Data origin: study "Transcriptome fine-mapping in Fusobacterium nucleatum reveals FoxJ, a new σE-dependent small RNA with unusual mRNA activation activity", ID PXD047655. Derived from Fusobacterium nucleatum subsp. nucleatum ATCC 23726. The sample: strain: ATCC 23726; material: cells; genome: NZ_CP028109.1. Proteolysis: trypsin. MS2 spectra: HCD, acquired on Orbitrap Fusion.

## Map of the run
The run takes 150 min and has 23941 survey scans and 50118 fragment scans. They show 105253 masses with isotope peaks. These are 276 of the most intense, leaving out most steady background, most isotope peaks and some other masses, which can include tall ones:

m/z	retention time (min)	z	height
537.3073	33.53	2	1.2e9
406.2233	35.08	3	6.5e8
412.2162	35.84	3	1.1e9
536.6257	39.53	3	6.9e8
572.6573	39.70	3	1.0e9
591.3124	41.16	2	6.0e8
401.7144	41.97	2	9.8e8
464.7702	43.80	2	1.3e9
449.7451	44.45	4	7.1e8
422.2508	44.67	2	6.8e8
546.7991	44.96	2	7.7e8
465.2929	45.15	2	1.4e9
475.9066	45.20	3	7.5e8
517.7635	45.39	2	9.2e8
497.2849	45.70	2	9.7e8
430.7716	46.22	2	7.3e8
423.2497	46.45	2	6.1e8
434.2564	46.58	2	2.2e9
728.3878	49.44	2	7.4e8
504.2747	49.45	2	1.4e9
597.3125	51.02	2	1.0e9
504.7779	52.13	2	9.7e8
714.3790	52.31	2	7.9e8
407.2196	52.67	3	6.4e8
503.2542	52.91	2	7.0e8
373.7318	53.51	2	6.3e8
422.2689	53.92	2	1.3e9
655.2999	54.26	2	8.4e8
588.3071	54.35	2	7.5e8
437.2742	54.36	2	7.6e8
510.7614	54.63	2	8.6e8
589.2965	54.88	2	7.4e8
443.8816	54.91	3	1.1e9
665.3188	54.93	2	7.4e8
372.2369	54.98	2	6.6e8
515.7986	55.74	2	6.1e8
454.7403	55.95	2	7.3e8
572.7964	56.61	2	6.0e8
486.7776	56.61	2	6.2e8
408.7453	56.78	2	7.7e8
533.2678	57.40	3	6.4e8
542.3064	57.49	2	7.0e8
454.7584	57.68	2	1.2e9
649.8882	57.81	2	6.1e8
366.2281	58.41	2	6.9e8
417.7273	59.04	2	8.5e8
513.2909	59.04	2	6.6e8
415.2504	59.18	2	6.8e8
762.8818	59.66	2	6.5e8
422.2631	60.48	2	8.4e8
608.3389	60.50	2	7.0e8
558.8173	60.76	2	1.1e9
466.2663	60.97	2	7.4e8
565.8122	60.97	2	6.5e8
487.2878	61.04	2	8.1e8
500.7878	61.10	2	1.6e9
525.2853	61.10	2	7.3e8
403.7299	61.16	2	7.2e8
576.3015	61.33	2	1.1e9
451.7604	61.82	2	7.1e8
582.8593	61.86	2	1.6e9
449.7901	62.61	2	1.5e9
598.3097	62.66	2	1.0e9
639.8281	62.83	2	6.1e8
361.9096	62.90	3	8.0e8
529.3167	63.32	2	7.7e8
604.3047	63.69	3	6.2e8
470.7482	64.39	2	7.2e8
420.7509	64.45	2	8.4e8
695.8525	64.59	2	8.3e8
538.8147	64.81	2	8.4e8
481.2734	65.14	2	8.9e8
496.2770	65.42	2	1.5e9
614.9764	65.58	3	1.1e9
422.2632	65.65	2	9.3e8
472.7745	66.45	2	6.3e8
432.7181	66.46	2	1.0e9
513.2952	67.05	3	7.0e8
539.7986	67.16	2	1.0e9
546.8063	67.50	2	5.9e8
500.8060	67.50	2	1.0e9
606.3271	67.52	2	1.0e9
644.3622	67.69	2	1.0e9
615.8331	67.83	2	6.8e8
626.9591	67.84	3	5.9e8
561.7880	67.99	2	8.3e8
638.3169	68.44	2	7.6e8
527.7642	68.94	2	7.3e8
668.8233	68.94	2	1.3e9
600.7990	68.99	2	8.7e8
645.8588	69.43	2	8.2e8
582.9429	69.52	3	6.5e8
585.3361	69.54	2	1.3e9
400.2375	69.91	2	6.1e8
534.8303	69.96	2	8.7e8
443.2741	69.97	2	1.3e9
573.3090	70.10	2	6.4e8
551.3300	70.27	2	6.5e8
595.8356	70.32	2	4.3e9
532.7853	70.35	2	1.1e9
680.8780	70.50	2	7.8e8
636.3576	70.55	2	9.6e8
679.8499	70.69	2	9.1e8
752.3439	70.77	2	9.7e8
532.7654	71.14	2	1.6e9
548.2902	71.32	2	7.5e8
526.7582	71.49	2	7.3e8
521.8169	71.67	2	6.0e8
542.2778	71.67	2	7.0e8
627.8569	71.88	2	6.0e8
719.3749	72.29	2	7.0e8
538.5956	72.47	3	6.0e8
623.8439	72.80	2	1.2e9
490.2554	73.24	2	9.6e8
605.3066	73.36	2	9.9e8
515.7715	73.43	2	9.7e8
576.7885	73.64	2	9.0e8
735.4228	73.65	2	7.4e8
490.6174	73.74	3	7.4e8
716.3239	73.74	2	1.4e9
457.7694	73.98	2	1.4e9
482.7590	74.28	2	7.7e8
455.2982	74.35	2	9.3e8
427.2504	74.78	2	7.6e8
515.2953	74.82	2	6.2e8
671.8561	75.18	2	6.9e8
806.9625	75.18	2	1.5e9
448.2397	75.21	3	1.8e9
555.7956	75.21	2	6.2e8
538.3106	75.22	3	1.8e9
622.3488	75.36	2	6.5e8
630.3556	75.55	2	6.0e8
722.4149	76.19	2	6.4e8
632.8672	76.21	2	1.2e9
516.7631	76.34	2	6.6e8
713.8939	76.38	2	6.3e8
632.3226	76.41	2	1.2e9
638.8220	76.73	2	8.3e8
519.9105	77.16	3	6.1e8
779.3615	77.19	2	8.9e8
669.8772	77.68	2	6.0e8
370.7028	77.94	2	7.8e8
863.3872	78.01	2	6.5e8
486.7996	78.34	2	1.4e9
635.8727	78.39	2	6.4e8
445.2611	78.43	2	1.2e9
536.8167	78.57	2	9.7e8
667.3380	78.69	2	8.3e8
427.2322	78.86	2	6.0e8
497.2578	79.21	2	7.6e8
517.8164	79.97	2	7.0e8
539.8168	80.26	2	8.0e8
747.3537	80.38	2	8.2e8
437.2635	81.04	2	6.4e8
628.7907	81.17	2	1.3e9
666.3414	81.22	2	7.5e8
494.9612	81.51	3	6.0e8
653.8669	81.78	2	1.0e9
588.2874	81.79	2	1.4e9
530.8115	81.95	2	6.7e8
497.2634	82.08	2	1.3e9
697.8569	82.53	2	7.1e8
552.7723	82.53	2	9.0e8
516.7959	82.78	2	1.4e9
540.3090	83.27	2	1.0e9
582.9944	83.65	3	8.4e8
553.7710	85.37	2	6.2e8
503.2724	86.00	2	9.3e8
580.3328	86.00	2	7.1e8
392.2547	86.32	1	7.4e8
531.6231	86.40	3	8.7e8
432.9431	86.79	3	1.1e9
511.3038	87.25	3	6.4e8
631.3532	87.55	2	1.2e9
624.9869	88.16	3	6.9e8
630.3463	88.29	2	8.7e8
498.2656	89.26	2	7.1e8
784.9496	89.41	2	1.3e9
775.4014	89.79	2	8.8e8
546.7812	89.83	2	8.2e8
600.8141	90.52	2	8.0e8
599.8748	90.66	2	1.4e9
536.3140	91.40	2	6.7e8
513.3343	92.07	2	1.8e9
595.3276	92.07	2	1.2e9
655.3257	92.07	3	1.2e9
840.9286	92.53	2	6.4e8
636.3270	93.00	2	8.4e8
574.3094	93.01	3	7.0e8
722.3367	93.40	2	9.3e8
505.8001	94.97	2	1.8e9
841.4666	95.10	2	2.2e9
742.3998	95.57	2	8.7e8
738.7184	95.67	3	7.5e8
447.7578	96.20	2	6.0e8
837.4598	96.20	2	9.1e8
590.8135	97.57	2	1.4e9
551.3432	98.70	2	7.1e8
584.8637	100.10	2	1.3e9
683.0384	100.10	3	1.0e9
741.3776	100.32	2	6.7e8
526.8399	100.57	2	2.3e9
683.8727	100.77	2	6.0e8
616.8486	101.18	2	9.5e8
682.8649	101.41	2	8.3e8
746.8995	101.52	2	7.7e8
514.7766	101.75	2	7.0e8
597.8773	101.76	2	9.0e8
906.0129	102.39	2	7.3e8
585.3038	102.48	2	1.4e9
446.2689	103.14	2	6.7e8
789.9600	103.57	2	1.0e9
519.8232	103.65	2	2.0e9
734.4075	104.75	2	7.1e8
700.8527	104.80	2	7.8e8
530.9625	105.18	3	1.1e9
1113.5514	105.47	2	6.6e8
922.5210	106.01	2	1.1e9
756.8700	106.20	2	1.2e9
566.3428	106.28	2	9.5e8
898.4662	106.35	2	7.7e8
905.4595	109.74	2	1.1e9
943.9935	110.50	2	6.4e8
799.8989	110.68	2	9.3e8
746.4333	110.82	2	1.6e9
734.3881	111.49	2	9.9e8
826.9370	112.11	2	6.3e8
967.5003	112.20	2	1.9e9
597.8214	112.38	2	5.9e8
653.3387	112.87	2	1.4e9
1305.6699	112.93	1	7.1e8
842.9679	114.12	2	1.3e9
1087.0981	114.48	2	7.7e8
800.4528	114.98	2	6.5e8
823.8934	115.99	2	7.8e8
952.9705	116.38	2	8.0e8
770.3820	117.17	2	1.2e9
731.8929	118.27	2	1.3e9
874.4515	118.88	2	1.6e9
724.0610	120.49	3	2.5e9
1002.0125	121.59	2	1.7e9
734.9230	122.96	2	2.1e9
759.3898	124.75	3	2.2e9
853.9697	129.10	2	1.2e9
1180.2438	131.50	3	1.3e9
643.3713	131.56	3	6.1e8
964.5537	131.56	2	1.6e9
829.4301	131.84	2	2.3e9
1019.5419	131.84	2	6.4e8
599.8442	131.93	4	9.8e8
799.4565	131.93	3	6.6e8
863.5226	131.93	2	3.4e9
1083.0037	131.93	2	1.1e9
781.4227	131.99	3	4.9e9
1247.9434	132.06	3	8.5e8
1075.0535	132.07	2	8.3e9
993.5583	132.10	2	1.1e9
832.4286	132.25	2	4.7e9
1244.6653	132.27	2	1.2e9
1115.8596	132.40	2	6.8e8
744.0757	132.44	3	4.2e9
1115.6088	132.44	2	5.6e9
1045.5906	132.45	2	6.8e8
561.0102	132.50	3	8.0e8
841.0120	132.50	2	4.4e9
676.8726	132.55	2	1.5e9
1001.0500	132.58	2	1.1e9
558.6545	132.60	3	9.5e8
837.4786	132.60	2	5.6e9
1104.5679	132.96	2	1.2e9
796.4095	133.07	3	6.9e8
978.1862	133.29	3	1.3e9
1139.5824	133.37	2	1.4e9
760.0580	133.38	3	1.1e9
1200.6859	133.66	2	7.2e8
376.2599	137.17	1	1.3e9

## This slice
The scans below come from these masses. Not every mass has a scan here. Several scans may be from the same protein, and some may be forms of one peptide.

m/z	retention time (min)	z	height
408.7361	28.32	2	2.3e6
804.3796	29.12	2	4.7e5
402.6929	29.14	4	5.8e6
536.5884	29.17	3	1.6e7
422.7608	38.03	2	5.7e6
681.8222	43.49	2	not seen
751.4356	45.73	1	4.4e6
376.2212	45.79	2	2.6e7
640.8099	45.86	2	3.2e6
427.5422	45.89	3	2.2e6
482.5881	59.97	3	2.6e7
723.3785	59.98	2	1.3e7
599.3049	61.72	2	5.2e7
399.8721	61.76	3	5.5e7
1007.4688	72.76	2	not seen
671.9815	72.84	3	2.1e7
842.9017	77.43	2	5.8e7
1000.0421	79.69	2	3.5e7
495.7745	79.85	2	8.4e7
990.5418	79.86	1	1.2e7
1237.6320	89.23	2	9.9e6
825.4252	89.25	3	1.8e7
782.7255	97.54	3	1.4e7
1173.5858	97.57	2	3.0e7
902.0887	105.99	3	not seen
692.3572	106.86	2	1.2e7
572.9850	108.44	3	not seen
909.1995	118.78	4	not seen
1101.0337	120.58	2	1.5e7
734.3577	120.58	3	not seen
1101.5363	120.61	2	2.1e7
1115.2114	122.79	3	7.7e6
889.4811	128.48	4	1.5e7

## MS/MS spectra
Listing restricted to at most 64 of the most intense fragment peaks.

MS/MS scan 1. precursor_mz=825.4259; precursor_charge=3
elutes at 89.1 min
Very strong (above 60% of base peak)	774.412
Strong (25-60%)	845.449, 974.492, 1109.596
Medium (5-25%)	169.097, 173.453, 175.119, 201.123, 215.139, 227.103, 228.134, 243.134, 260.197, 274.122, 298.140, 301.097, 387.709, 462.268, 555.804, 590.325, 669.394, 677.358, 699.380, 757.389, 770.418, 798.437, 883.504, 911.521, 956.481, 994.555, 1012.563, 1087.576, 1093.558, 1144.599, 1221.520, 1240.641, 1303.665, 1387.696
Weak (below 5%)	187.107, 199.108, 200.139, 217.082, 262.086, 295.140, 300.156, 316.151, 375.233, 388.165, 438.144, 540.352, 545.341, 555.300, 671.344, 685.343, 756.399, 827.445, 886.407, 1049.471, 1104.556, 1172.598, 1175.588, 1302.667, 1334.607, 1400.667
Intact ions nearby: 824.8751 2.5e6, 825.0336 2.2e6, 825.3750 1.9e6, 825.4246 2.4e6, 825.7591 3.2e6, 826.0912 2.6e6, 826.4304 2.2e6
Best candidate: KLANLEELTC[Carbamidomethyl]GTGLEAPSQSSLR (very high, 99%)
Protein: a variant or close relative of Valine--tRNA ligase (valS, Q8RHK3)
Peak labels: {"y7": 774.41, "y8": 845.45, "y9": 974.49, "y7²⁺": 387.71, "y6": 677.36, "b9": 1012.56, "b8": 911.52, "y11": 1144.60, "y1": 175.12, "int. EAP": 298.14, "int. NL": 228.13, "b7": 798.44, "int. LT": 215.14, "b9-H2O": 994.56, "y4": 462.27, "y10": 1087.58, "y7-NH3": 757.39, "y9-H2O": 956.48, "y5": 590.33, "y13 isotope": 1303.67, "int. LE": 243.13, "b13": 1387.70, "int. AP": 169.10, "int. SL": 201.12, "b6": 669.39, "b13-H2O²⁺": 685.34, "y8-H2O": 827.45, "y13": 1302.67, "y7-H2O": 756.40, "int. NL-CO": 200.14, "int. GLE": 300.16, "b10": 1172.60, "b5": 540.35, "y3": 375.23, "int. TC[Carbamidomethyl]": 262.09}

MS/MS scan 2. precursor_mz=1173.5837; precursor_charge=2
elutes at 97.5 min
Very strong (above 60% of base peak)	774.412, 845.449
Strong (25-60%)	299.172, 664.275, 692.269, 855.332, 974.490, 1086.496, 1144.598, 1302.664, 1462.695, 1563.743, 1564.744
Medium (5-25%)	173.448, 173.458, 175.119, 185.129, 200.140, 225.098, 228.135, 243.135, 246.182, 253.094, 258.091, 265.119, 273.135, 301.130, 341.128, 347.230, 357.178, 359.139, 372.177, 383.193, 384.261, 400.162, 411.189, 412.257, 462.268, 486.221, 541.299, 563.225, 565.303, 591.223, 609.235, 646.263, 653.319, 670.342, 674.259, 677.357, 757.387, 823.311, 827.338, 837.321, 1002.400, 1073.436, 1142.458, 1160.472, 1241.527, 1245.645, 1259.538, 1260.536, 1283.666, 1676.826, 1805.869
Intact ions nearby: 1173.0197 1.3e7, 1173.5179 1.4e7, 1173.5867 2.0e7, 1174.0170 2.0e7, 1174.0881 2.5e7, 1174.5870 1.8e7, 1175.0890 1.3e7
Relative to scan 1, this peptide measures about 128.10 Da lighter. Shared peaks include that scan's y1, y4, y6, y7, y8, y9, y11 and y13. Moved by the same mass: scan 1's b5 to 412.26 (b4 here), b6 to 541.30 (b5 here), b7 to 670.34 (b6 here).
Best candidate: LANLEELTC[Carbamidomethyl]GTGLEAPSQSSLR (very high, 99%)
Protein: a variant or close relative of Valine--tRNA ligase (valS, Q8RHK3)
Peak labels: {"y7": 774.41, "y8": 845.45, "b3": 299.17, "y13": 1302.66, "y14": 1462.70, "y11": 1144.60, "y9": 974.49, "y15 isotope": 1564.74, "y15": 1563.74, "y12": 1245.65, "y1": 175.12, "int. NL": 228.14, "y16": 1676.83, "b6": 670.34, "y4": 462.27, "int. LEE": 372.18, "b6-NH3": 653.32, "int. NLE": 357.18, "a4": 384.26, "int. LE": 243.14, "b2": 185.13, "b5": 541.30, "y17": 1805.87, "int. NL-CO": 200.14, "b4": 412.26, "y7-NH3": 757.39, "y6": 677.36, "int. NLEE": 486.22}

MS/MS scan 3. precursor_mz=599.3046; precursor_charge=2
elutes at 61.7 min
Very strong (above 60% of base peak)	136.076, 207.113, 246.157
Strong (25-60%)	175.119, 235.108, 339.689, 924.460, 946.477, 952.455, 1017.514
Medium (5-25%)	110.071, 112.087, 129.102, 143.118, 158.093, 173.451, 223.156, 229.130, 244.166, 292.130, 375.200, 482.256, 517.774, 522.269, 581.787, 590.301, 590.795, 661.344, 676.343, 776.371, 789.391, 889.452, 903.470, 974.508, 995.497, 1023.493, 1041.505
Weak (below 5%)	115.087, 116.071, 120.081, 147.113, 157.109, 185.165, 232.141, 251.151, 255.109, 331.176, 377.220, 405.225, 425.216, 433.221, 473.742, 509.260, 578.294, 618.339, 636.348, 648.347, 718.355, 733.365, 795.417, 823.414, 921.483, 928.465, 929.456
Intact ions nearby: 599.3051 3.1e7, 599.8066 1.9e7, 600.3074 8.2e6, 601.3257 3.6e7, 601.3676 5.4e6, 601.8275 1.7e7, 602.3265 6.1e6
Best candidate: YAGLDRFEAR (very high, 99%)
Protein: Valine--tRNA ligase (valS, Q8RHK3)
Peak labels: {"Imm-Y": 136.08, "y2": 246.16, "a2": 207.11, "y5²⁺": 339.69, "y8-NH3": 946.48, "b8": 952.46, "y1": 175.12, "y9-NH3": 1017.51, "a8": 924.46, "b2": 235.11, "y6-NH3": 776.37, "b3": 292.13, "y4": 522.27, "precursor-NH3²⁺": 590.80, "y5-NH3": 661.34, "b9": 1023.49, "b6": 676.34, "y2-NH3": 229.13, "y1-NH3": 158.09, "a9": 995.50, "Imm-R-NH3": 112.09, "y9²⁺": 517.77, "precursor-H2O²⁺": 590.30, "y8²⁺": 482.26, "y7-NH3": 889.45, "y3": 375.20, "a7": 795.42, "int. RFE": 433.22, "y9-NH3²⁺": 509.26, "y5-NH3²⁺": 331.18, "y8-NH3²⁺": 473.74, "b7": 823.41, "a6": 648.35, "y1-H2O": 157.11, "Imm-F": 120.08}

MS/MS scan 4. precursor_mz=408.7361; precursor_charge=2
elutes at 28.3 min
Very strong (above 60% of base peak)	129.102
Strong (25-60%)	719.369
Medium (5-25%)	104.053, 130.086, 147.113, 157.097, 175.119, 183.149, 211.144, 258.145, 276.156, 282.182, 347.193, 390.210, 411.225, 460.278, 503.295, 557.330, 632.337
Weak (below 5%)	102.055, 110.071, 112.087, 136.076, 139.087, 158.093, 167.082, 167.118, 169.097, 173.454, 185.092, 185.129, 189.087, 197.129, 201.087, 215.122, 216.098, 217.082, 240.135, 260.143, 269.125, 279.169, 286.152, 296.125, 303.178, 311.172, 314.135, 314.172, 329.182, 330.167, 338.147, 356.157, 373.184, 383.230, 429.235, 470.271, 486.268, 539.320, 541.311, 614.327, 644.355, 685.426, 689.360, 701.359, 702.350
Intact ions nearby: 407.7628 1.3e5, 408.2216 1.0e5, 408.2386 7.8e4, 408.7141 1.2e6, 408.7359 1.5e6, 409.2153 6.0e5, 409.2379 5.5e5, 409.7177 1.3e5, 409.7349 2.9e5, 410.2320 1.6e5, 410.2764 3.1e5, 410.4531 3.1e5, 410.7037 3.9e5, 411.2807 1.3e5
Best candidate: MKPLAEK (very high, 99%)
Protein: Valine--tRNA ligase (valS, Q8RHK3)
Peak labels: {"y1-H2O": 129.10, "y5": 557.33, "y3": 347.19, "int. PLA": 282.18, "y1": 147.11, "int. PLAE": 411.23, "y4": 460.28, "Imm-M": 104.05, "y1-NH3": 130.09, "y2-H2O": 258.15, "y2": 276.16, "y5²⁺": 279.17, "y3-NH3": 330.17, "Imm-E": 102.06, "y5-H2O": 539.32, "b2": 260.14, "y3-H2O": 329.18, "y6": 685.43, "int. LAE": 314.17}

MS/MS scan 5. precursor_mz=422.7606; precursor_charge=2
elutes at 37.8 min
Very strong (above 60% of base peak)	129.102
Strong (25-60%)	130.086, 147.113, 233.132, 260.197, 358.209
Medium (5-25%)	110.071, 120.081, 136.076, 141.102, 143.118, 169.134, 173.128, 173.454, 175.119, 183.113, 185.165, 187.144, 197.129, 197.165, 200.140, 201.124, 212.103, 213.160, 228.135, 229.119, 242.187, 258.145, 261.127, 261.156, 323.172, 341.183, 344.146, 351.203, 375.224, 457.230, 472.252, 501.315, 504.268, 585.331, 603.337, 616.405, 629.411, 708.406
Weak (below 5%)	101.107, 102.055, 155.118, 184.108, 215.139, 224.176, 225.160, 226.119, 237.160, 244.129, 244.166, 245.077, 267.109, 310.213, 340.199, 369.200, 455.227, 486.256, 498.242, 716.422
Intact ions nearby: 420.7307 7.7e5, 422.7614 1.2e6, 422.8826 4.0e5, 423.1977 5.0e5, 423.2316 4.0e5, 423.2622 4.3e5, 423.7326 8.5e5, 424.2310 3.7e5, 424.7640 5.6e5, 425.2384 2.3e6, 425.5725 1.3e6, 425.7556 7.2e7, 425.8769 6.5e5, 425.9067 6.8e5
Best candidate: KIVEDLK (very high, 98%)
Protein: Valine--tRNA ligase (valS, Q8RHK3)
Peak labels: {"y1-H2O": 129.10, "y1": 147.11, "y2": 260.20, "y1-NH3": 130.09, "int. VED": 344.15, "y5": 603.34, "y3": 375.22, "y4": 504.27, "b5": 585.33, "int. IVED": 457.23, "b2": 242.19, "y6": 716.42, "b2-H2O": 224.18, "Imm-E": 102.06, "y4-H2O": 486.26, "b2-NH3": 225.16, "a1": 101.11}

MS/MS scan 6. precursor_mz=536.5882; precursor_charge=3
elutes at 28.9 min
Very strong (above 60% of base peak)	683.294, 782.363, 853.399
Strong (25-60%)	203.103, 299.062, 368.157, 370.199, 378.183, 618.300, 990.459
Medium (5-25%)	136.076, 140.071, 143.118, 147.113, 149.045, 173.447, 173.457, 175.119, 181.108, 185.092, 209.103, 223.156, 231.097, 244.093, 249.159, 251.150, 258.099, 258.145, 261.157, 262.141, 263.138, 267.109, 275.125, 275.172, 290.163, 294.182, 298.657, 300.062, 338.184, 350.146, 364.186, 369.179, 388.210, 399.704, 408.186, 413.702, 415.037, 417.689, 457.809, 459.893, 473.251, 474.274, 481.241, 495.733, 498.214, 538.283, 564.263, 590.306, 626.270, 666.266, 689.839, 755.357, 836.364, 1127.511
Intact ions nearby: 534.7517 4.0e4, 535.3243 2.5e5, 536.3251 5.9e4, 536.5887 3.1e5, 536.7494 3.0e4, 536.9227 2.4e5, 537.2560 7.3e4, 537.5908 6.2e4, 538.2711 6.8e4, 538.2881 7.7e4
Best candidate: TEHLHHAVGQC[Carbamidomethyl]YR (very high, 99%)
Protein: Valine--tRNA ligase (valS, Q8RHK3)
Peak labels: {"y6": 782.36, "y5": 683.29, "y7": 853.40, "y8": 990.46, "a2": 203.10, "b3": 368.16, "b6²⁺": 378.18, "b5": 618.30, "int. HL": 251.15, "y8²⁺": 495.73, "y9²⁺": 564.26, "y1": 175.12, "b4": 481.24, "int. HH": 275.13, "int. HL-CO": 223.16, "int. HA": 209.10, "y9": 1127.51, "b7²⁺": 413.70, "a5": 590.31, "int. HLH": 388.21, "y3": 498.21, "Imm-Y": 136.08, "y4": 626.27, "b3-H2O": 350.15, "int. HA-CO": 181.11, "b2": 231.10, "b6-H2O²⁺": 369.18, "int. EH": 267.11, "y5-NH3": 666.27, "y11³⁺": 459.89, "y2": 338.18, "b6": 755.36}

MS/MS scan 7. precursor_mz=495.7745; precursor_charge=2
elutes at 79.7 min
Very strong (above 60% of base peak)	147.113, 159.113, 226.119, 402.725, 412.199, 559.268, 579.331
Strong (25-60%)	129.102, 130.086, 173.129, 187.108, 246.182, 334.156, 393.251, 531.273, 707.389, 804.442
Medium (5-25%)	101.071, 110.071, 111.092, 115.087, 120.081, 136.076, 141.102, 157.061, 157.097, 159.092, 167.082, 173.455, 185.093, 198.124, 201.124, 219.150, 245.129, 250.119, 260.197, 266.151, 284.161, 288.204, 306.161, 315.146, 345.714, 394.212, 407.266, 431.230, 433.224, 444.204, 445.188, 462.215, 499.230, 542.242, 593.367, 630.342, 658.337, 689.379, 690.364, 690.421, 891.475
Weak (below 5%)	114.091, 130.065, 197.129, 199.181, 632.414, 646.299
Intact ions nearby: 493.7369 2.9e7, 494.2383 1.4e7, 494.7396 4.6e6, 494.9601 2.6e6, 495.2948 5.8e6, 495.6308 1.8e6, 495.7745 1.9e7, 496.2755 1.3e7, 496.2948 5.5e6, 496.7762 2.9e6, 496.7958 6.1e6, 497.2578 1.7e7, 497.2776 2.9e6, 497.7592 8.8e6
Best candidate: VSPQWFVK (very high, 99%)
Protein: Valine--tRNA ligase (valS, Q8RHK3)
Peak labels: {"int. PQ": 226.12, "a2": 159.11, "y4": 579.33, "y6²⁺": 402.73, "int. PQW": 412.20, "int. PQWF": 559.27, "y1": 147.11, "y6": 804.44, "b2": 187.11, "y1-H2O": 129.10, "y1-NH3": 130.09, "y5": 707.39, "y3": 393.25, "y2": 246.18, "int. WF": 334.16, "y5-NH3": 690.36, "Imm-F": 120.08, "int. PQ-CO": 198.12, "int. QWF": 462.22, "int. PQWFV": 658.34, "b4-H2O": 394.21, "y7": 891.48, "int. WF-CO": 306.16, "int. QW": 315.15, "int. SP-CO": 157.10, "b3": 284.16, "int. SP": 185.09, "Imm-Q": 101.07, "int. WFV": 433.22, "int. SP-H2O": 167.08, "int. SPQW": 499.23, "Imm-W": 159.09, "b3-H2O": 266.15}

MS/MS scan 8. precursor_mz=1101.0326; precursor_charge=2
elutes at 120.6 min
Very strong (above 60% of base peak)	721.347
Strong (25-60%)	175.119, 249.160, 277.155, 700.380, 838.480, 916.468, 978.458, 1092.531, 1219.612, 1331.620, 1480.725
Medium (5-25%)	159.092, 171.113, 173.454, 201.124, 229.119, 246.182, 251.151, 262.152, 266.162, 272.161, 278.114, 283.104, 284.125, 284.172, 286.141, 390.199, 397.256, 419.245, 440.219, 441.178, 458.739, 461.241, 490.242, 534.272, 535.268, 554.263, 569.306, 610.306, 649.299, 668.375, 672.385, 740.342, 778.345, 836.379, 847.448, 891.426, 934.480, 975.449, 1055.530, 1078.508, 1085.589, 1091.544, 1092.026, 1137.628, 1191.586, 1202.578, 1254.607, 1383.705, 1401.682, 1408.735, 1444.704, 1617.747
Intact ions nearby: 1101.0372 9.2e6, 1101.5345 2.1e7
Best candidate: IYYNWLENIRDWC[Carbamidomethyl]ISR (very high, 99%)
Protein: Valine--tRNA ligase (valS, Q8RHK3)
Peak labels: {"y5": 721.35, "a2": 249.16, "b11": 1480.73, "precursor-NH3²⁺": 1092.53, "y1": 175.12, "b2": 277.16, "y9": 1219.61, "y10-NH3": 1331.62, "y9²⁺": 610.31, "y6": 836.38, "y11-NH3": 1444.70, "y9-NH3": 1202.58, "Imm-W": 159.09, "precursor-H2O²⁺": 1092.03, "y4": 535.27, "y7-NH3": 975.45, "int. YN": 278.11, "int. YYN": 441.18, "b4": 554.26, "int. IS": 201.12, "b9-H2O": 1191.59, "y2": 262.15, "b3": 440.22, "b8-H2O": 1078.51, "b5": 740.34}

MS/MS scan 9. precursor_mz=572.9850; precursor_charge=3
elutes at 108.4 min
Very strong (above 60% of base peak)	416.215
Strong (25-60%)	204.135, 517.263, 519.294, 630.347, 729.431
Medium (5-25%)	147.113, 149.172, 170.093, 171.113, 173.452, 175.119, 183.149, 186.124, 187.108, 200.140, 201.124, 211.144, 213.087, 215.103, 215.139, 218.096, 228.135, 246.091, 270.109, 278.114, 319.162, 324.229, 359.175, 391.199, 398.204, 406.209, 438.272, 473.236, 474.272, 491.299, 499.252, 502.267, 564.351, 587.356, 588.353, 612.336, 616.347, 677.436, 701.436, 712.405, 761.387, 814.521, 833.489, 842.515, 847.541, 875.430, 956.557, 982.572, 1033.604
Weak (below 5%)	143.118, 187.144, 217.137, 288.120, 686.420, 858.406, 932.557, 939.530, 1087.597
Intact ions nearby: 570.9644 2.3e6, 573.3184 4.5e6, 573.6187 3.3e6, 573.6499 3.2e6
Best candidate: KYNLPIINMLTPDGK (very high, 99%)
Protein: Valine--tRNA ligase (valS, Q8RHK3)
Peak labels: {"y4": 416.22, "b6": 729.43, "y5": 517.26, "y2": 204.14, "b4": 519.29, "y6": 630.35, "b5": 616.35, "y4-H2O": 398.20, "a6": 701.44, "y3": 319.16, "y2-NH3": 187.11, "int. NL": 228.14, "y8": 875.43, "b7": 842.52, "y7": 761.39, "b8": 956.56, "b4-NH3": 502.27, "int. LP": 211.14, "int. LP-CO": 183.15, "y5-H2O": 499.25, "int. NLPI": 438.27, "a4": 491.30, "y1": 147.11, "int. PD": 213.09, "int. INM": 359.18, "int. NM-CO": 218.10, "int. LT": 215.14, "int. PDG": 270.11, "a5": 588.35, "b6-NH3": 712.41, "y6-H2O": 612.34, "int. YN": 278.11, "int. LPI": 324.23, "int. NM": 246.09, "int. YNL": 391.20, "int. NL-CO": 200.14, "b3": 406.21, "y2-H2O": 186.12, "a7": 814.52, "int. LT-CO": 187.14, "b8-NH3": 939.53, "y8-NH3": 858.41, "b9": 1087.60}

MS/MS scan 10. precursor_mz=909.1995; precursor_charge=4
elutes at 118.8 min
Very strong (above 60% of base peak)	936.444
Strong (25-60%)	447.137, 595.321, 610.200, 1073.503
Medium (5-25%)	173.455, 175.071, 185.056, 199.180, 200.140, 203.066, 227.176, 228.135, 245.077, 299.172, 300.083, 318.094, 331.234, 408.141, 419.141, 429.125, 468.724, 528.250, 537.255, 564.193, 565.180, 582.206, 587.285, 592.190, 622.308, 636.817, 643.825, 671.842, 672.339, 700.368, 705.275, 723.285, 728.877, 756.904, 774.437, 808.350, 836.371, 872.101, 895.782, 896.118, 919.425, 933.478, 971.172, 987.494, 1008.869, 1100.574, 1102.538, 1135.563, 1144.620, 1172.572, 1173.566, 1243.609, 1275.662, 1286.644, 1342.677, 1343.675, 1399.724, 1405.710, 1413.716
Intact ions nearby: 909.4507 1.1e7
Best candidate: DSDEYIIIATSRPETMLADVAVAVHPEDERYK (very high, 99%)
Protein: Valine--tRNA ligase (valS, Q8RHK3)
Peak labels: {"y7": 936.44, "y8": 1073.50, "y4": 595.32, "b4": 447.14, "b5": 610.20, "y26³⁺": 971.17, "y10": 1243.61, "y9 isotope": 1173.57, "b3": 318.09, "int. DE": 245.08, "b6": 723.29, "y9": 1172.57, "y24³⁺ isotope": 896.12, "b3-H2O": 300.08, "y8²⁺": 537.26, "int. DEY": 408.14, "y25³⁺": 933.48, "int. II": 227.18, "int. II-CO": 199.18, "b2": 203.07, "y11": 1342.68, "y11 isotope": 1343.68, "a5": 582.21, "y25²⁺": 1399.72, "b2-H2O": 185.06, "y27³⁺": 1008.87, "y12": 1413.72, "y24³⁺": 895.78, "b5-H2O": 592.19, "y11²⁺": 671.84, "a4": 419.14, "b7": 836.37, "b4-H2O": 429.13, "a2": 175.07, "y10²⁺": 622.31, "y7²⁺": 468.72, "y7-NH3": 919.43, "y23³⁺": 872.10, "y8-H2O²⁺": 528.25, "b6-H2O": 705.28, "y20²⁺": 1135.56}
Looks chimeric with: NLALEMQEIGADSIAIK [z=2] - b2 228.14, b3 299.17, y3 331.23, b6 672.34, y8 774.44, y11 1144.62, y12 1275.66

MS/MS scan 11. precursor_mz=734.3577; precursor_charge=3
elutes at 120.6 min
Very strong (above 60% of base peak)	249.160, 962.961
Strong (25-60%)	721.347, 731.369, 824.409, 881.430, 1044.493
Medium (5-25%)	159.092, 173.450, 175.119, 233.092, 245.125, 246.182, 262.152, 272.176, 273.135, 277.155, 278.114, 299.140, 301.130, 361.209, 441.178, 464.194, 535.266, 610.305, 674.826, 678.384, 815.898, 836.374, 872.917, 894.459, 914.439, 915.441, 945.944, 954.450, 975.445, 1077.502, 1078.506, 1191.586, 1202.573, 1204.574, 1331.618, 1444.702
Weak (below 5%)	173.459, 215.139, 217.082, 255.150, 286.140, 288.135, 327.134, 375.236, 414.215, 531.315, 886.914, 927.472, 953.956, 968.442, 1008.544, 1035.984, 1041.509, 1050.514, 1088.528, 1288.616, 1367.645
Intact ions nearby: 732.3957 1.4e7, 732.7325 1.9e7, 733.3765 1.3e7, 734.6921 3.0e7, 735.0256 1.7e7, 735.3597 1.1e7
Same neutral mass as scan 8, in a different charge state and at about the same time. The peaks in common include scan 8's b2, y1, y2, y4, y5, y6 and y9²⁺.
Best candidate: IYYNWLENIRDWC[Carbamidomethyl]ISR (very high, 99%)
Protein: Valine--tRNA ligase (valS, Q8RHK3)
Peak labels: {"y14²⁺": 962.96, "a2": 249.16, "y13²⁺": 881.43, "y5": 721.35, "y12²⁺": 824.41, "y15²⁺": 1044.49, "y11²⁺": 731.37, "b2": 277.16, "y9²⁺": 610.31, "int. YN": 278.11, "y1": 175.12, "y10²⁺": 674.83, "Imm-W": 159.09, "y14-NH3²⁺": 954.45, "b8-H2O": 1078.51, "y10-NH3": 1331.62, "y6": 836.37, "int. YY-CO": 299.14, "y13-NH3²⁺": 872.92, "y7-NH3": 975.45, "y9-NH3": 1202.57, "y11-NH3": 1444.70, "int. NW-CO": 273.14, "int. YNW": 464.19, "int. NW": 301.13, "y2": 262.15, "y4": 535.27, "b9-H2O": 1191.59, "y12-NH3²⁺": 815.90, "y2-NH3": 245.13, "int. YYN": 441.18, "int. YY": 327.13, "y8-NH3": 1088.53, "y14-H2O²⁺": 953.96, "int. NWL": 414.22, "y3": 375.24, "y15-NH3²⁺": 1035.98}

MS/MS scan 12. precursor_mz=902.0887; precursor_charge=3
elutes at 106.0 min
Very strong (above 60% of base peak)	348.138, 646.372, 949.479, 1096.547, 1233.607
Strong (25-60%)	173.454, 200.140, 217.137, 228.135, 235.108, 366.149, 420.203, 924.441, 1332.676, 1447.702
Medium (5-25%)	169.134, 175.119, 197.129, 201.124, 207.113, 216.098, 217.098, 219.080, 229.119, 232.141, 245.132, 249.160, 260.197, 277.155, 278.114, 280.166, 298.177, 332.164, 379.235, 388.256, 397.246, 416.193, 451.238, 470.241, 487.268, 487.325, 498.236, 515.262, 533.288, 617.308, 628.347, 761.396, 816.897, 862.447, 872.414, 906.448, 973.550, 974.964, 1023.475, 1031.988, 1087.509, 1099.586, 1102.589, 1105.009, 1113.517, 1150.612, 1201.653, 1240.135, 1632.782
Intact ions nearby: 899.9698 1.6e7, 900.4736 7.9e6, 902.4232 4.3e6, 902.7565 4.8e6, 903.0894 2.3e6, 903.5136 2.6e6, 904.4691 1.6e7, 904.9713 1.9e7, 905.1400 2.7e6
Best candidate: FSMIYNTSQGQDVHFSTDLLGMGR (very high, 99%)
Protein: Valine--tRNA ligase (valS, Q8RHK3)
Peak labels: {"y10": 1096.55, "y11": 1233.61, "b3-H2O": 348.14, "y9": 949.48, "y6": 646.37, "b2": 235.11, "y4": 420.20, "b3": 366.15, "int. MI-CO": 217.14, "y12": 1332.68, "y17²⁺": 924.44, "y13": 1447.70, "y15": 1632.78, "a2": 207.11, "int. NT": 216.10, "y20²⁺": 1113.52, "b2-H2O": 217.10, "int. YN": 278.11, "y5": 533.29, "y8": 862.45, "y1": 175.12, "y18²⁺": 974.96, "y15²⁺": 816.90, "y11²⁺": 617.31, "int. SM": 219.08, "int. DL-CO": 201.12, "y7": 761.40, "y20-NH3²⁺": 1105.01, "int. MI": 245.13, "int. DL": 229.12, "y19²⁺": 1031.99, "int. IY": 277.16, "int. SMI": 332.16, "y2": 232.14, "int. IY-CO": 249.16, "y19-NH3²⁺": 1023.48, "y16-NH3²⁺": 872.41}

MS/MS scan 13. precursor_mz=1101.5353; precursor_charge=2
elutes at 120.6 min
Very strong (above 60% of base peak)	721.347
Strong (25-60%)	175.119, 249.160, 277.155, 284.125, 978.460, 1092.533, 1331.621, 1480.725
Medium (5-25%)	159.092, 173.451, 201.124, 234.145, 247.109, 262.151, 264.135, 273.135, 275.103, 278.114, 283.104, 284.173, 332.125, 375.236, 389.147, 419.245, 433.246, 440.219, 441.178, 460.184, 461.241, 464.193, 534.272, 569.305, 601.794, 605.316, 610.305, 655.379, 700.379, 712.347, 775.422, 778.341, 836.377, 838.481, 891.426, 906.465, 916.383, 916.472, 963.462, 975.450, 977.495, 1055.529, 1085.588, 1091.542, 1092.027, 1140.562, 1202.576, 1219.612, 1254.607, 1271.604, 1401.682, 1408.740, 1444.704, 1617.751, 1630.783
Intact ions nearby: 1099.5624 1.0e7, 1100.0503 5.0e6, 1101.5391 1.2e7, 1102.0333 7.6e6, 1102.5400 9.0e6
Best candidate: IYYNWLENIRDWC[Carbamidomethyl]ISR isolated at M+1 (very high, 99%)
Protein: Valine--tRNA ligase (valS, Q8RHK3)
Peak labels: {"y5": 721.35, "a2": 249.16, "y1": 175.12, "b2": 277.16, "precursor-NH3²⁺": 1092.53, "b11": 1480.73, "y10-NH3": 1331.62, "y6": 836.38, "y11-NH3": 1444.70, "y9²⁺": 610.31, "y9": 1219.61, "y9-NH3": 1202.58, "int. YN": 278.11, "Imm-W": 159.09, "y7-NH3": 975.45, "precursor-H2O²⁺": 1092.03, "y2": 262.15, "int. YYN": 441.18, "b3": 440.22, "y12-NH3": 1630.78, "int. YNW": 464.19, "int. IS": 201.12, "y9-NH3²⁺": 601.79, "y3": 375.24}

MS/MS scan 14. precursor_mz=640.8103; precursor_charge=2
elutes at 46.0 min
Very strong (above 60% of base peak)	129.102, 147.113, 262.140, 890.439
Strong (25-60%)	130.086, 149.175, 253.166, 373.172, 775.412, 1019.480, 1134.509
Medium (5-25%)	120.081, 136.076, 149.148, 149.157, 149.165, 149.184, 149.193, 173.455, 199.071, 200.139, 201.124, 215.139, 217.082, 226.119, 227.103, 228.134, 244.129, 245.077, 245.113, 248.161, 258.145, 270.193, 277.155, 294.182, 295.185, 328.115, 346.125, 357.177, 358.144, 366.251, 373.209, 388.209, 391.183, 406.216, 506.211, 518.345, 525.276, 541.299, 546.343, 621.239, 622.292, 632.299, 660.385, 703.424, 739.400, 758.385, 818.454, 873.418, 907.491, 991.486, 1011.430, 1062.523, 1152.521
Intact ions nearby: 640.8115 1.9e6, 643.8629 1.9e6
Best candidate: IRLYNDDEDK (very high, 99%)
Protein: Valine--tRNA ligase (valS, Q8RHK3)
Peak labels: {"b7": 890.44, "y1-H2O": 129.10, "y1": 147.11, "y2": 262.14, "y1-NH3": 130.09, "b6": 775.41, "b9": 1134.51, "b2-NH3": 253.17, "b8": 1019.48, "y3-H2O": 373.17, "a8": 991.49, "b5": 660.39, "y4": 506.21, "Imm-Y": 136.08, "y3": 391.18, "b2": 270.19, "b4": 546.34, "b3-NH3": 366.25, "y2-NH3": 245.11, "b6-NH3": 758.39, "y8": 1011.43, "b7-NH3": 873.42, "y2-H2O": 244.13, "int. DE-CO": 217.08, "int. LY": 277.16, "y5": 621.24, "int. DE": 245.08, "b6²⁺": 388.21, "precursor-NH3²⁺": 632.30, "a4": 518.35}

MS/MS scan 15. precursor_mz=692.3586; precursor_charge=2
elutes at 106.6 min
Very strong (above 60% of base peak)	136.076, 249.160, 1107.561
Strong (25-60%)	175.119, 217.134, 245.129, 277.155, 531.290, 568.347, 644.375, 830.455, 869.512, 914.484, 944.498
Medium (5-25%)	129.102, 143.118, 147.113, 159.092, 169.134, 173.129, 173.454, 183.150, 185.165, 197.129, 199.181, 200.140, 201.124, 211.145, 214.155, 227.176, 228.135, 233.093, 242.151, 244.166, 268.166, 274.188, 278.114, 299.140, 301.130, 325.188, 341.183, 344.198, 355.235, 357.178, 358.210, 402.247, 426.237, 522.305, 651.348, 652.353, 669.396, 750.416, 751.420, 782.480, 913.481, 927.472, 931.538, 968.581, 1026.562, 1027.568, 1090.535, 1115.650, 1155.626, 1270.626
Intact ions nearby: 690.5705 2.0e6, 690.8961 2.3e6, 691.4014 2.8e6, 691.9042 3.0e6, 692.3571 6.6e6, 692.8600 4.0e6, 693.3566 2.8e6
Best candidate: IYYNWLENIR (very high, 99%)
Protein: Valine--tRNA ligase (valS, Q8RHK3)
Peak labels: {"Imm-Y": 136.08, "a2": 249.16, "y8": 1107.56, "y7": 944.50, "y5": 644.38, "y6": 830.46, "y1": 175.12, "b2": 277.16, "y4": 531.29, "Imm-W": 159.09, "y3": 402.25, "y9": 1270.63, "int. YN": 278.11, "y7-NH3": 927.47, "y8-NH3": 1090.54, "int. NI-CO": 200.14, "int. NI": 228.14, "int. LEN": 357.18, "int. NW": 301.13}
Looks chimeric with: LLQIYVEAIYR [z=2] - b2 227.18, b3 355.24, y4 522.31, y5 651.35, y6 750.42, y7 913.48, y8 1026.56

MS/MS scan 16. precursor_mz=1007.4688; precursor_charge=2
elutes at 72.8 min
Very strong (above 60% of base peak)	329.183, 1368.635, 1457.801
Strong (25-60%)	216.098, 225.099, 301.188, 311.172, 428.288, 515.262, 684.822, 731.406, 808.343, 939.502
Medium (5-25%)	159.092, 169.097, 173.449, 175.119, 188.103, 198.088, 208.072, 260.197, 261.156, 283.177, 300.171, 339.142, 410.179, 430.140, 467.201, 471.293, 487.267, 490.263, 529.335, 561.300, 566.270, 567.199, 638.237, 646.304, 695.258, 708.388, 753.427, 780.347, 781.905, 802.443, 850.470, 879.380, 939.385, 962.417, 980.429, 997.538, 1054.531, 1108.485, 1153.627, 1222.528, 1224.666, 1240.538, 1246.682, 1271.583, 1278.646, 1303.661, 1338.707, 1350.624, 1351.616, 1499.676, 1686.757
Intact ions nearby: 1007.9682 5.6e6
Best candidate: NTLWMPGC[Carbamidomethyl]DHAGIATQNK (very high, 99%)
Protein: Valine--tRNA ligase (valS, Q8RHK3)
Peak labels: {"y13": 1368.64, "b3": 329.18, "b2": 216.10, "b4": 515.26, "b3-H2O": 311.17, "y7": 731.41, "y9": 939.50, "y13²⁺": 684.82, "a3": 301.19, "int. PGC[Carbamidomethyl]DHA": 638.24, "y8": 802.44, "Imm-W": 159.09, "y13-NH3": 1351.62, "b2-H2O": 198.09, "y2": 261.16, "y5": 561.30, "int. LW": 300.17, "int. PGC[Carbamidomethyl]DH": 567.20, "y13-H2O": 1350.62, "y14": 1499.68, "b5": 646.30, "a2": 188.10, "y4": 490.26, "y12": 1271.58, "int. PGC[Carbamidomethyl]D": 430.14, "a4": 487.27, "y10": 1054.53}

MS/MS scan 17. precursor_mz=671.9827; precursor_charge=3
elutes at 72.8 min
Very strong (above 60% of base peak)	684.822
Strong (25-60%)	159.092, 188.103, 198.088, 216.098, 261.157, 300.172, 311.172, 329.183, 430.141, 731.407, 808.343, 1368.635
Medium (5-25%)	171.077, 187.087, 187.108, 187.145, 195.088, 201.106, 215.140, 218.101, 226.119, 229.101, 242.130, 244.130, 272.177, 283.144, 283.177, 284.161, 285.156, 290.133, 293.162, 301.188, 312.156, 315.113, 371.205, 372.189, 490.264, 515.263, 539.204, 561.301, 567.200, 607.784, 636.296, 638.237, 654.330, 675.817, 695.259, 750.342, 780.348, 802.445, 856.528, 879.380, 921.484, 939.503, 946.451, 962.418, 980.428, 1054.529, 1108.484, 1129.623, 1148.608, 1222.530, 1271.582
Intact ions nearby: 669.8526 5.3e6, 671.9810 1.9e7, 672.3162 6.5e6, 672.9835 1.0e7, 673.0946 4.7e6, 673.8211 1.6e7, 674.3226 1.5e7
The same neutral mass as scan 16, in a different charge state and at about the same time. Recurring here: scan 16's y5, y7, y8, y9, y10, y12, y13 and y13²⁺.
Best candidate: NTLWMPGC[Carbamidomethyl]DHAGIATQNK (very high, 99%)
Protein: Valine--tRNA ligase (valS, Q8RHK3)
Peak labels: {"y13²⁺": 684.82, "b2": 216.10, "y13": 1368.64, "b2-H2O": 198.09, "a2": 188.10, "b3-H2O": 311.17, "y2": 261.16, "y7": 731.41, "int. LW": 300.17, "b3": 329.18, "Imm-W": 159.09, "int. PGC[Carbamidomethyl]D": 430.14, "y8": 802.45, "y9": 939.50, "y5": 561.30, "int. PGC[Carbamidomethyl]DHA": 638.24, "y4": 490.26, "int. PGC[Carbamidomethyl]DH": 567.20, "y14²⁺": 750.34, "y12²⁺": 636.30, "int. LW-CO": 272.18, "y3-NH3": 372.19, "y13-H2O²⁺": 675.82, "int. MP-CO": 201.11, "int. MP": 229.10, "int. TL-CO": 187.15, "b4": 515.26, "y2-NH3": 244.13, "int. PGC[Carbamidomethyl]": 315.11, "y12": 1271.58, "y11²⁺": 607.78, "y10": 1054.53, "b3-NH3": 312.16, "y3-H2O": 371.21, "int. TL": 215.14, "a3": 301.19}

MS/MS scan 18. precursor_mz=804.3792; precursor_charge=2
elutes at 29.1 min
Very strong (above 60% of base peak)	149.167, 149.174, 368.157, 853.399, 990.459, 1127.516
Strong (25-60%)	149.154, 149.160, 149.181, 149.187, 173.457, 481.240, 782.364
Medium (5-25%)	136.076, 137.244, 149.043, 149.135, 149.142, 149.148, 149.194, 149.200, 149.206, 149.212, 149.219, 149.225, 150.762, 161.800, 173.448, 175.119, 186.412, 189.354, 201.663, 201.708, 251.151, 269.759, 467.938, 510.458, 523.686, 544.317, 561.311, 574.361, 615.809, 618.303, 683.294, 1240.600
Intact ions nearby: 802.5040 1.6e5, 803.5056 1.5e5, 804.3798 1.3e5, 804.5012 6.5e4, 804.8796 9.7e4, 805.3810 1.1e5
The same neutral mass as scan 6, in a different charge state and at about the same time. The peaks in common include that scan's b4, b5, y1, y5, y6, y7, y8 and y9.
Best candidate: TEHLHHAVGQC[Carbamidomethyl]YR (very high, 99%)
Protein: Valine--tRNA ligase (valS, Q8RHK3)
Peak labels: {"b3": 368.16, "y8": 990.46, "y9": 1127.52, "y7": 853.40, "b4": 481.24, "y6": 782.36, "y5": 683.29, "y10": 1240.60, "b5": 618.30, "y1": 175.12, "Imm-Y": 136.08}

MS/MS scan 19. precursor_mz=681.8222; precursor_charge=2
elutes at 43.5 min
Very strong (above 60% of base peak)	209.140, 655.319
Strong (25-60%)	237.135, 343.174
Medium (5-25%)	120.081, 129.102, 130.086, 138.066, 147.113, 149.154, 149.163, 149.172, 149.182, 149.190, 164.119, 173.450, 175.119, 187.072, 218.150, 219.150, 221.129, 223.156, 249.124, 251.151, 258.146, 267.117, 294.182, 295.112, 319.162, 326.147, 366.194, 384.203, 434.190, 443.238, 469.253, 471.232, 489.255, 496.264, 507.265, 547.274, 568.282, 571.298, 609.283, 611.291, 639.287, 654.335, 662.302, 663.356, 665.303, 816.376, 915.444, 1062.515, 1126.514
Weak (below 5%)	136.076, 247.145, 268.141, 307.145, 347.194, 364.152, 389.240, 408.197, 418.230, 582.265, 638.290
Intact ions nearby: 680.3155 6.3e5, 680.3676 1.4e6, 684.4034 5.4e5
Best candidate: HVFVAM[Oxidation]DEAEAK (very high, 99%)
Protein: Valine--tRNA ligase (valS, Q8RHK3)
Peak labels: {"a2": 209.14, "b2": 237.14, "y1": 147.11, "y10-CH4SO": 1062.52, "b3-H2O": 366.19, "y1-H2O": 129.10, "y2": 218.15, "b7": 816.38, "y10": 1126.51, "y1-NH3": 130.09, "Imm-F": 120.08, "b3": 384.20, "y5": 547.27, "y6": 662.30, "y9-CH4SO": 915.44, "y4": 418.23, "y3": 347.19}

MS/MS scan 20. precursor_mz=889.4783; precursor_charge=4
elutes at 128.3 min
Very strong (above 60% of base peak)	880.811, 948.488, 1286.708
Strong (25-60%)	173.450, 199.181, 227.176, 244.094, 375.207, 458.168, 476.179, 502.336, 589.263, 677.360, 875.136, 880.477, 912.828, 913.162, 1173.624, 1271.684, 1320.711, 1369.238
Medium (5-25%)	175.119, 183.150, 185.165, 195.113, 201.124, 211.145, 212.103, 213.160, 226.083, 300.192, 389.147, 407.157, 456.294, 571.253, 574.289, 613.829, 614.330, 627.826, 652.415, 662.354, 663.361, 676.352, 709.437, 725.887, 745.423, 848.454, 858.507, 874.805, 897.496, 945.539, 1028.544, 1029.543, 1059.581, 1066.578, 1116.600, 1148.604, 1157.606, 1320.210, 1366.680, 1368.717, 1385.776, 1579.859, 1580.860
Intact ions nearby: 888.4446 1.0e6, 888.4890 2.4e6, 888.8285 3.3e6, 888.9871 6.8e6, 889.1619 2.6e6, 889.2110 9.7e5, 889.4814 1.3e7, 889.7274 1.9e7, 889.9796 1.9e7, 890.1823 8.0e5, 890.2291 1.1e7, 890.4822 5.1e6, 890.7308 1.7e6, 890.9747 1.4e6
Best candidate: ENYSIVIPPPNVTGILHMGHVLNNSIQDTLIR (very high, 99%)
Protein: Valine--tRNA ligase (valS, Q8RHK3)
Peak labels: {"y24³⁺ isotope": 880.81, "y11": 1286.71, "y25³⁺ isotope": 913.16, "y24³⁺": 880.48, "y24²⁺ isotope": 1320.71, "y23²⁺": 1271.68, "y10": 1173.62, "y4": 502.34, "b4-H2O": 476.18, "y25³⁺": 912.83, "b2": 244.09, "b5-H2O": 589.26, "y12": 1385.78, "y24²⁺": 1320.21, "b2-H2O": 226.08, "y8": 945.54, "y9": 1059.58, "y1": 175.12, "y6": 745.42, "y14 isotope": 1580.86, "y20²⁺": 1116.60, "b3-H2O": 389.15, "int. SIV": 300.19, "y14": 1579.86, "b3": 407.16, "y7": 858.51}

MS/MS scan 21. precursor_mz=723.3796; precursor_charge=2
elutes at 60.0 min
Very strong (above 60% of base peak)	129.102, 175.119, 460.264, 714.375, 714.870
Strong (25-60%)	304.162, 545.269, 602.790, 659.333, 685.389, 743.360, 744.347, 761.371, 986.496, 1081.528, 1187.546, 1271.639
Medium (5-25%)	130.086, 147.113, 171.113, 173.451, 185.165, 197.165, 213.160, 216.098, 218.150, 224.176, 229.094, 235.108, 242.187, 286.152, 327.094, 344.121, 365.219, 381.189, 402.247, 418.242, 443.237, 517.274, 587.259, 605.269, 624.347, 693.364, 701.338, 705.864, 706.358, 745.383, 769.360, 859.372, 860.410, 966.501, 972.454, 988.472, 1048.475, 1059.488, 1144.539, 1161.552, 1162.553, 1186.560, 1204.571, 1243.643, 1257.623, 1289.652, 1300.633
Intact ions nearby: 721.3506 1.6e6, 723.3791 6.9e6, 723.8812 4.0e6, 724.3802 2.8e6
Best candidate: KLGASLDWDRER (very high, 99%)
Protein: Valine--tRNA ligase (valS, Q8RHK3)
Peak labels: {"precursor-NH3²⁺": 714.87, "y1": 175.12, "y3": 460.26, "precursor-H2O²⁺": 714.38, "b7": 685.39, "y5": 761.37, "y10²⁺": 602.79, "y10-NH3": 1187.55, "y11²⁺": 659.33, "y5-H2O": 743.36, "y5-NH3": 744.35, "b9": 986.50, "y2": 304.16, "b11": 1271.64, "y6-NH3": 859.37, "y11-NH3": 1300.63, "y3-NH3": 443.24, "y10-H2O": 1186.56, "y8-NH3": 1059.49, "a11": 1243.64, "y7-NH3": 972.45, "y2-H2O": 286.15, "int. WDRE": 587.26, "y10": 1204.57, "b2": 242.19, "int. LG": 171.11, "int. GAS": 216.10, "b2-H2O": 224.18}

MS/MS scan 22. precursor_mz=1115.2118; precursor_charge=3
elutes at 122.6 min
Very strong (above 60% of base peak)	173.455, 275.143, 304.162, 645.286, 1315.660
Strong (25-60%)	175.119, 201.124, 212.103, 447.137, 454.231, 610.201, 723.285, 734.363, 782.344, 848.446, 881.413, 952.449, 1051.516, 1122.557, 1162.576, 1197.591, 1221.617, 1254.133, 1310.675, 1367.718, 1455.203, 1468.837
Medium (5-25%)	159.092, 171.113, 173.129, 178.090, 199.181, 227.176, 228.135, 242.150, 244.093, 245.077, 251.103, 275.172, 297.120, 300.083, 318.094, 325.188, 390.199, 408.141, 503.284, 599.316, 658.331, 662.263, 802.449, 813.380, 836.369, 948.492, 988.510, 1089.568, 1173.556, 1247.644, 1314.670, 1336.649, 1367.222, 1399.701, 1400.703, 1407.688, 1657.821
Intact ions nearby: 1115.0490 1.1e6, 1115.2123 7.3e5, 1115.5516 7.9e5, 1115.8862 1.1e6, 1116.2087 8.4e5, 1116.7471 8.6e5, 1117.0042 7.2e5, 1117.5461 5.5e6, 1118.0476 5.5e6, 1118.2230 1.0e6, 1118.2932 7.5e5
Best candidate: DSDEYIIIATSRPETMLADVAVAVHPEDER isolated at M+1 (high, 90%)
Protein: Valine--tRNA ligase (valS, Q8RHK3)
Peak labels: {"y2": 304.16, "y5": 645.29, "b5": 610.20, "y8": 952.45, "y6": 782.34, "y24²⁺": 1310.68, "y23²⁺": 1254.13, "b4": 447.14, "b6": 723.29, "y25²⁺ isotope": 1367.72, "y10": 1122.56, "y7": 881.41, "y9": 1051.52, "y22²⁺": 1197.59, "y1": 175.12, "y11": 1221.62, "y25²⁺": 1367.22, "b3-H2O": 300.08, "b3": 318.09, "b7": 836.37, "int. II": 227.18, "y12": 1336.65, "int. AVA": 242.15, "y13": 1407.69, "int. VA": 171.11, "int. II-CO": 199.18, "int. DE": 245.08, "int. DEY": 408.14}

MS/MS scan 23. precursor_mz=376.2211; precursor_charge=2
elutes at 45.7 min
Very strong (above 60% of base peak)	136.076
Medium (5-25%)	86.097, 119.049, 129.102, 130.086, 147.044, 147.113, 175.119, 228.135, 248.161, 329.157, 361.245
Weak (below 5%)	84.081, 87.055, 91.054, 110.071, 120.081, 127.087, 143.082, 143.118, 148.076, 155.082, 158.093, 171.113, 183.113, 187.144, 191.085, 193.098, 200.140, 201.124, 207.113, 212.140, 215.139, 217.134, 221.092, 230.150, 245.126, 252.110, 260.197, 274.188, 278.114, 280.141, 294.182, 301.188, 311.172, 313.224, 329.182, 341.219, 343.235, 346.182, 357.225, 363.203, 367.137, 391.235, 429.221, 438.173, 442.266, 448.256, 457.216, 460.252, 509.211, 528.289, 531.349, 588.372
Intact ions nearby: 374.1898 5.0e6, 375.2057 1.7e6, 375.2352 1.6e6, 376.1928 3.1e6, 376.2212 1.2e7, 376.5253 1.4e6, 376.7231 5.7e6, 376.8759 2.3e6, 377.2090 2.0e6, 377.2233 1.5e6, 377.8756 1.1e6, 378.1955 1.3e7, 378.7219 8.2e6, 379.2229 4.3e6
Best candidate: YGGIITK (very high, 99%)
Protein: Valine--tRNA ligase (valS, Q8RHK3)
Peak labels: {"Imm-Y": 136.08, "Imm-L/I": 86.10, "y2": 248.16, "int. GGI": 228.14, "y1": 147.11, "y1-H2O": 129.10, "y1-NH3": 130.09, "y3": 361.25, "Imm-K-NH3": 84.08, "y6": 588.37, "y2-H2O": 230.15, "int. IT": 215.14, "b3": 278.11, "b2": 221.09, "a2": 193.10, "int. GI-CO": 143.12, "int. GGII": 341.22, "int. GI": 171.11, "int. IT-CO": 187.14, "y5": 531.35, "y3-H2O": 343.24}

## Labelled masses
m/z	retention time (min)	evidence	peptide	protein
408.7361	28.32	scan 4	MKPLAEK	valS
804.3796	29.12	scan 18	TEHLHHAVGQC[Carbamidomethyl]YR	valS
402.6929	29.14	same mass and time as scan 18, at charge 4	TEHLHHAVGQC[Carbamidomethyl]YR	valS
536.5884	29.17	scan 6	TEHLHHAVGQC[Carbamidomethyl]YR	valS
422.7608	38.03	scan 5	KIVEDLK	valS
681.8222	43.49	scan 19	HVFVAM[Oxidation]DEAEAK	valS
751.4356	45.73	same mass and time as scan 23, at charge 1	YGGIITK	valS
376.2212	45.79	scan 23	YGGIITK	valS
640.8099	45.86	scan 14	IRLYNDDEDK	valS
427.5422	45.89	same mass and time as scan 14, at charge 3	IRLYNDDEDK	valS
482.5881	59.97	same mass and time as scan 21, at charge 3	KLGASLDWDRER	valS
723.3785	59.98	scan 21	KLGASLDWDRER	valS
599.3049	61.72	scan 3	YAGLDRFEAR	valS
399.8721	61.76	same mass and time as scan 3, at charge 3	YAGLDRFEAR	valS
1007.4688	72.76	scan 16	NTLWMPGC[Carbamidomethyl]DHAGIATQNK	valS
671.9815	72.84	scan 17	NTLWMPGC[Carbamidomethyl]DHAGIATQNK	valS
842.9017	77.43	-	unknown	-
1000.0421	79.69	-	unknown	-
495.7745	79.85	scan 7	VSPQWFVK	valS
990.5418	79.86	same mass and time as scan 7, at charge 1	VSPQWFVK	valS
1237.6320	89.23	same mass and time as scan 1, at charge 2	KLANLEELTC[Carbamidomethyl]GTGLEAPSQSSLR	a variant or close relative of valS
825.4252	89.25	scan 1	KLANLEELTC[Carbamidomethyl]GTGLEAPSQSSLR	a variant or close relative of valS
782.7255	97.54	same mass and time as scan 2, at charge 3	LANLEELTC[Carbamidomethyl]GTGLEAPSQSSLR	a variant or close relative of valS
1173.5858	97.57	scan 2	LANLEELTC[Carbamidomethyl]GTGLEAPSQSSLR	a variant or close relative of valS
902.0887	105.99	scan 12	FSMIYNTSQGQDVHFSTDLLGMGR	valS
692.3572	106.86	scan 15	IYYNWLENIR	valS
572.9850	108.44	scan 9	KYNLPIINMLTPDGK	valS
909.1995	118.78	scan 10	DSDEYIIIATSRPETMLADVAVAVHPEDERYK	valS
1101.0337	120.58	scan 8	IYYNWLENIRDWC[Carbamidomethyl]ISR	valS
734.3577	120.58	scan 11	IYYNWLENIRDWC[Carbamidomethyl]ISR	valS
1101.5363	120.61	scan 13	IYYNWLENIRDWC[Carbamidomethyl]ISR isolated at M+1	valS
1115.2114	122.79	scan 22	DSDEYIIIATSRPETMLADVAVAVHPEDER isolated at M+1	valS
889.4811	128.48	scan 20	ENYSIVIPPPNVTGILHMGHVLNNSIQDTLIR	valS

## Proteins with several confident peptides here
- Scans 1, 2, 3, 4, 5, 6, 7, 8, 9, 10, 11, 12, 13, 14, 15, 16, 17, 18, 19, 20, 21, 22 and 23: 19 peptides of Valine--tRNA ligase (valS, Q8RHK3) or of its close relatives.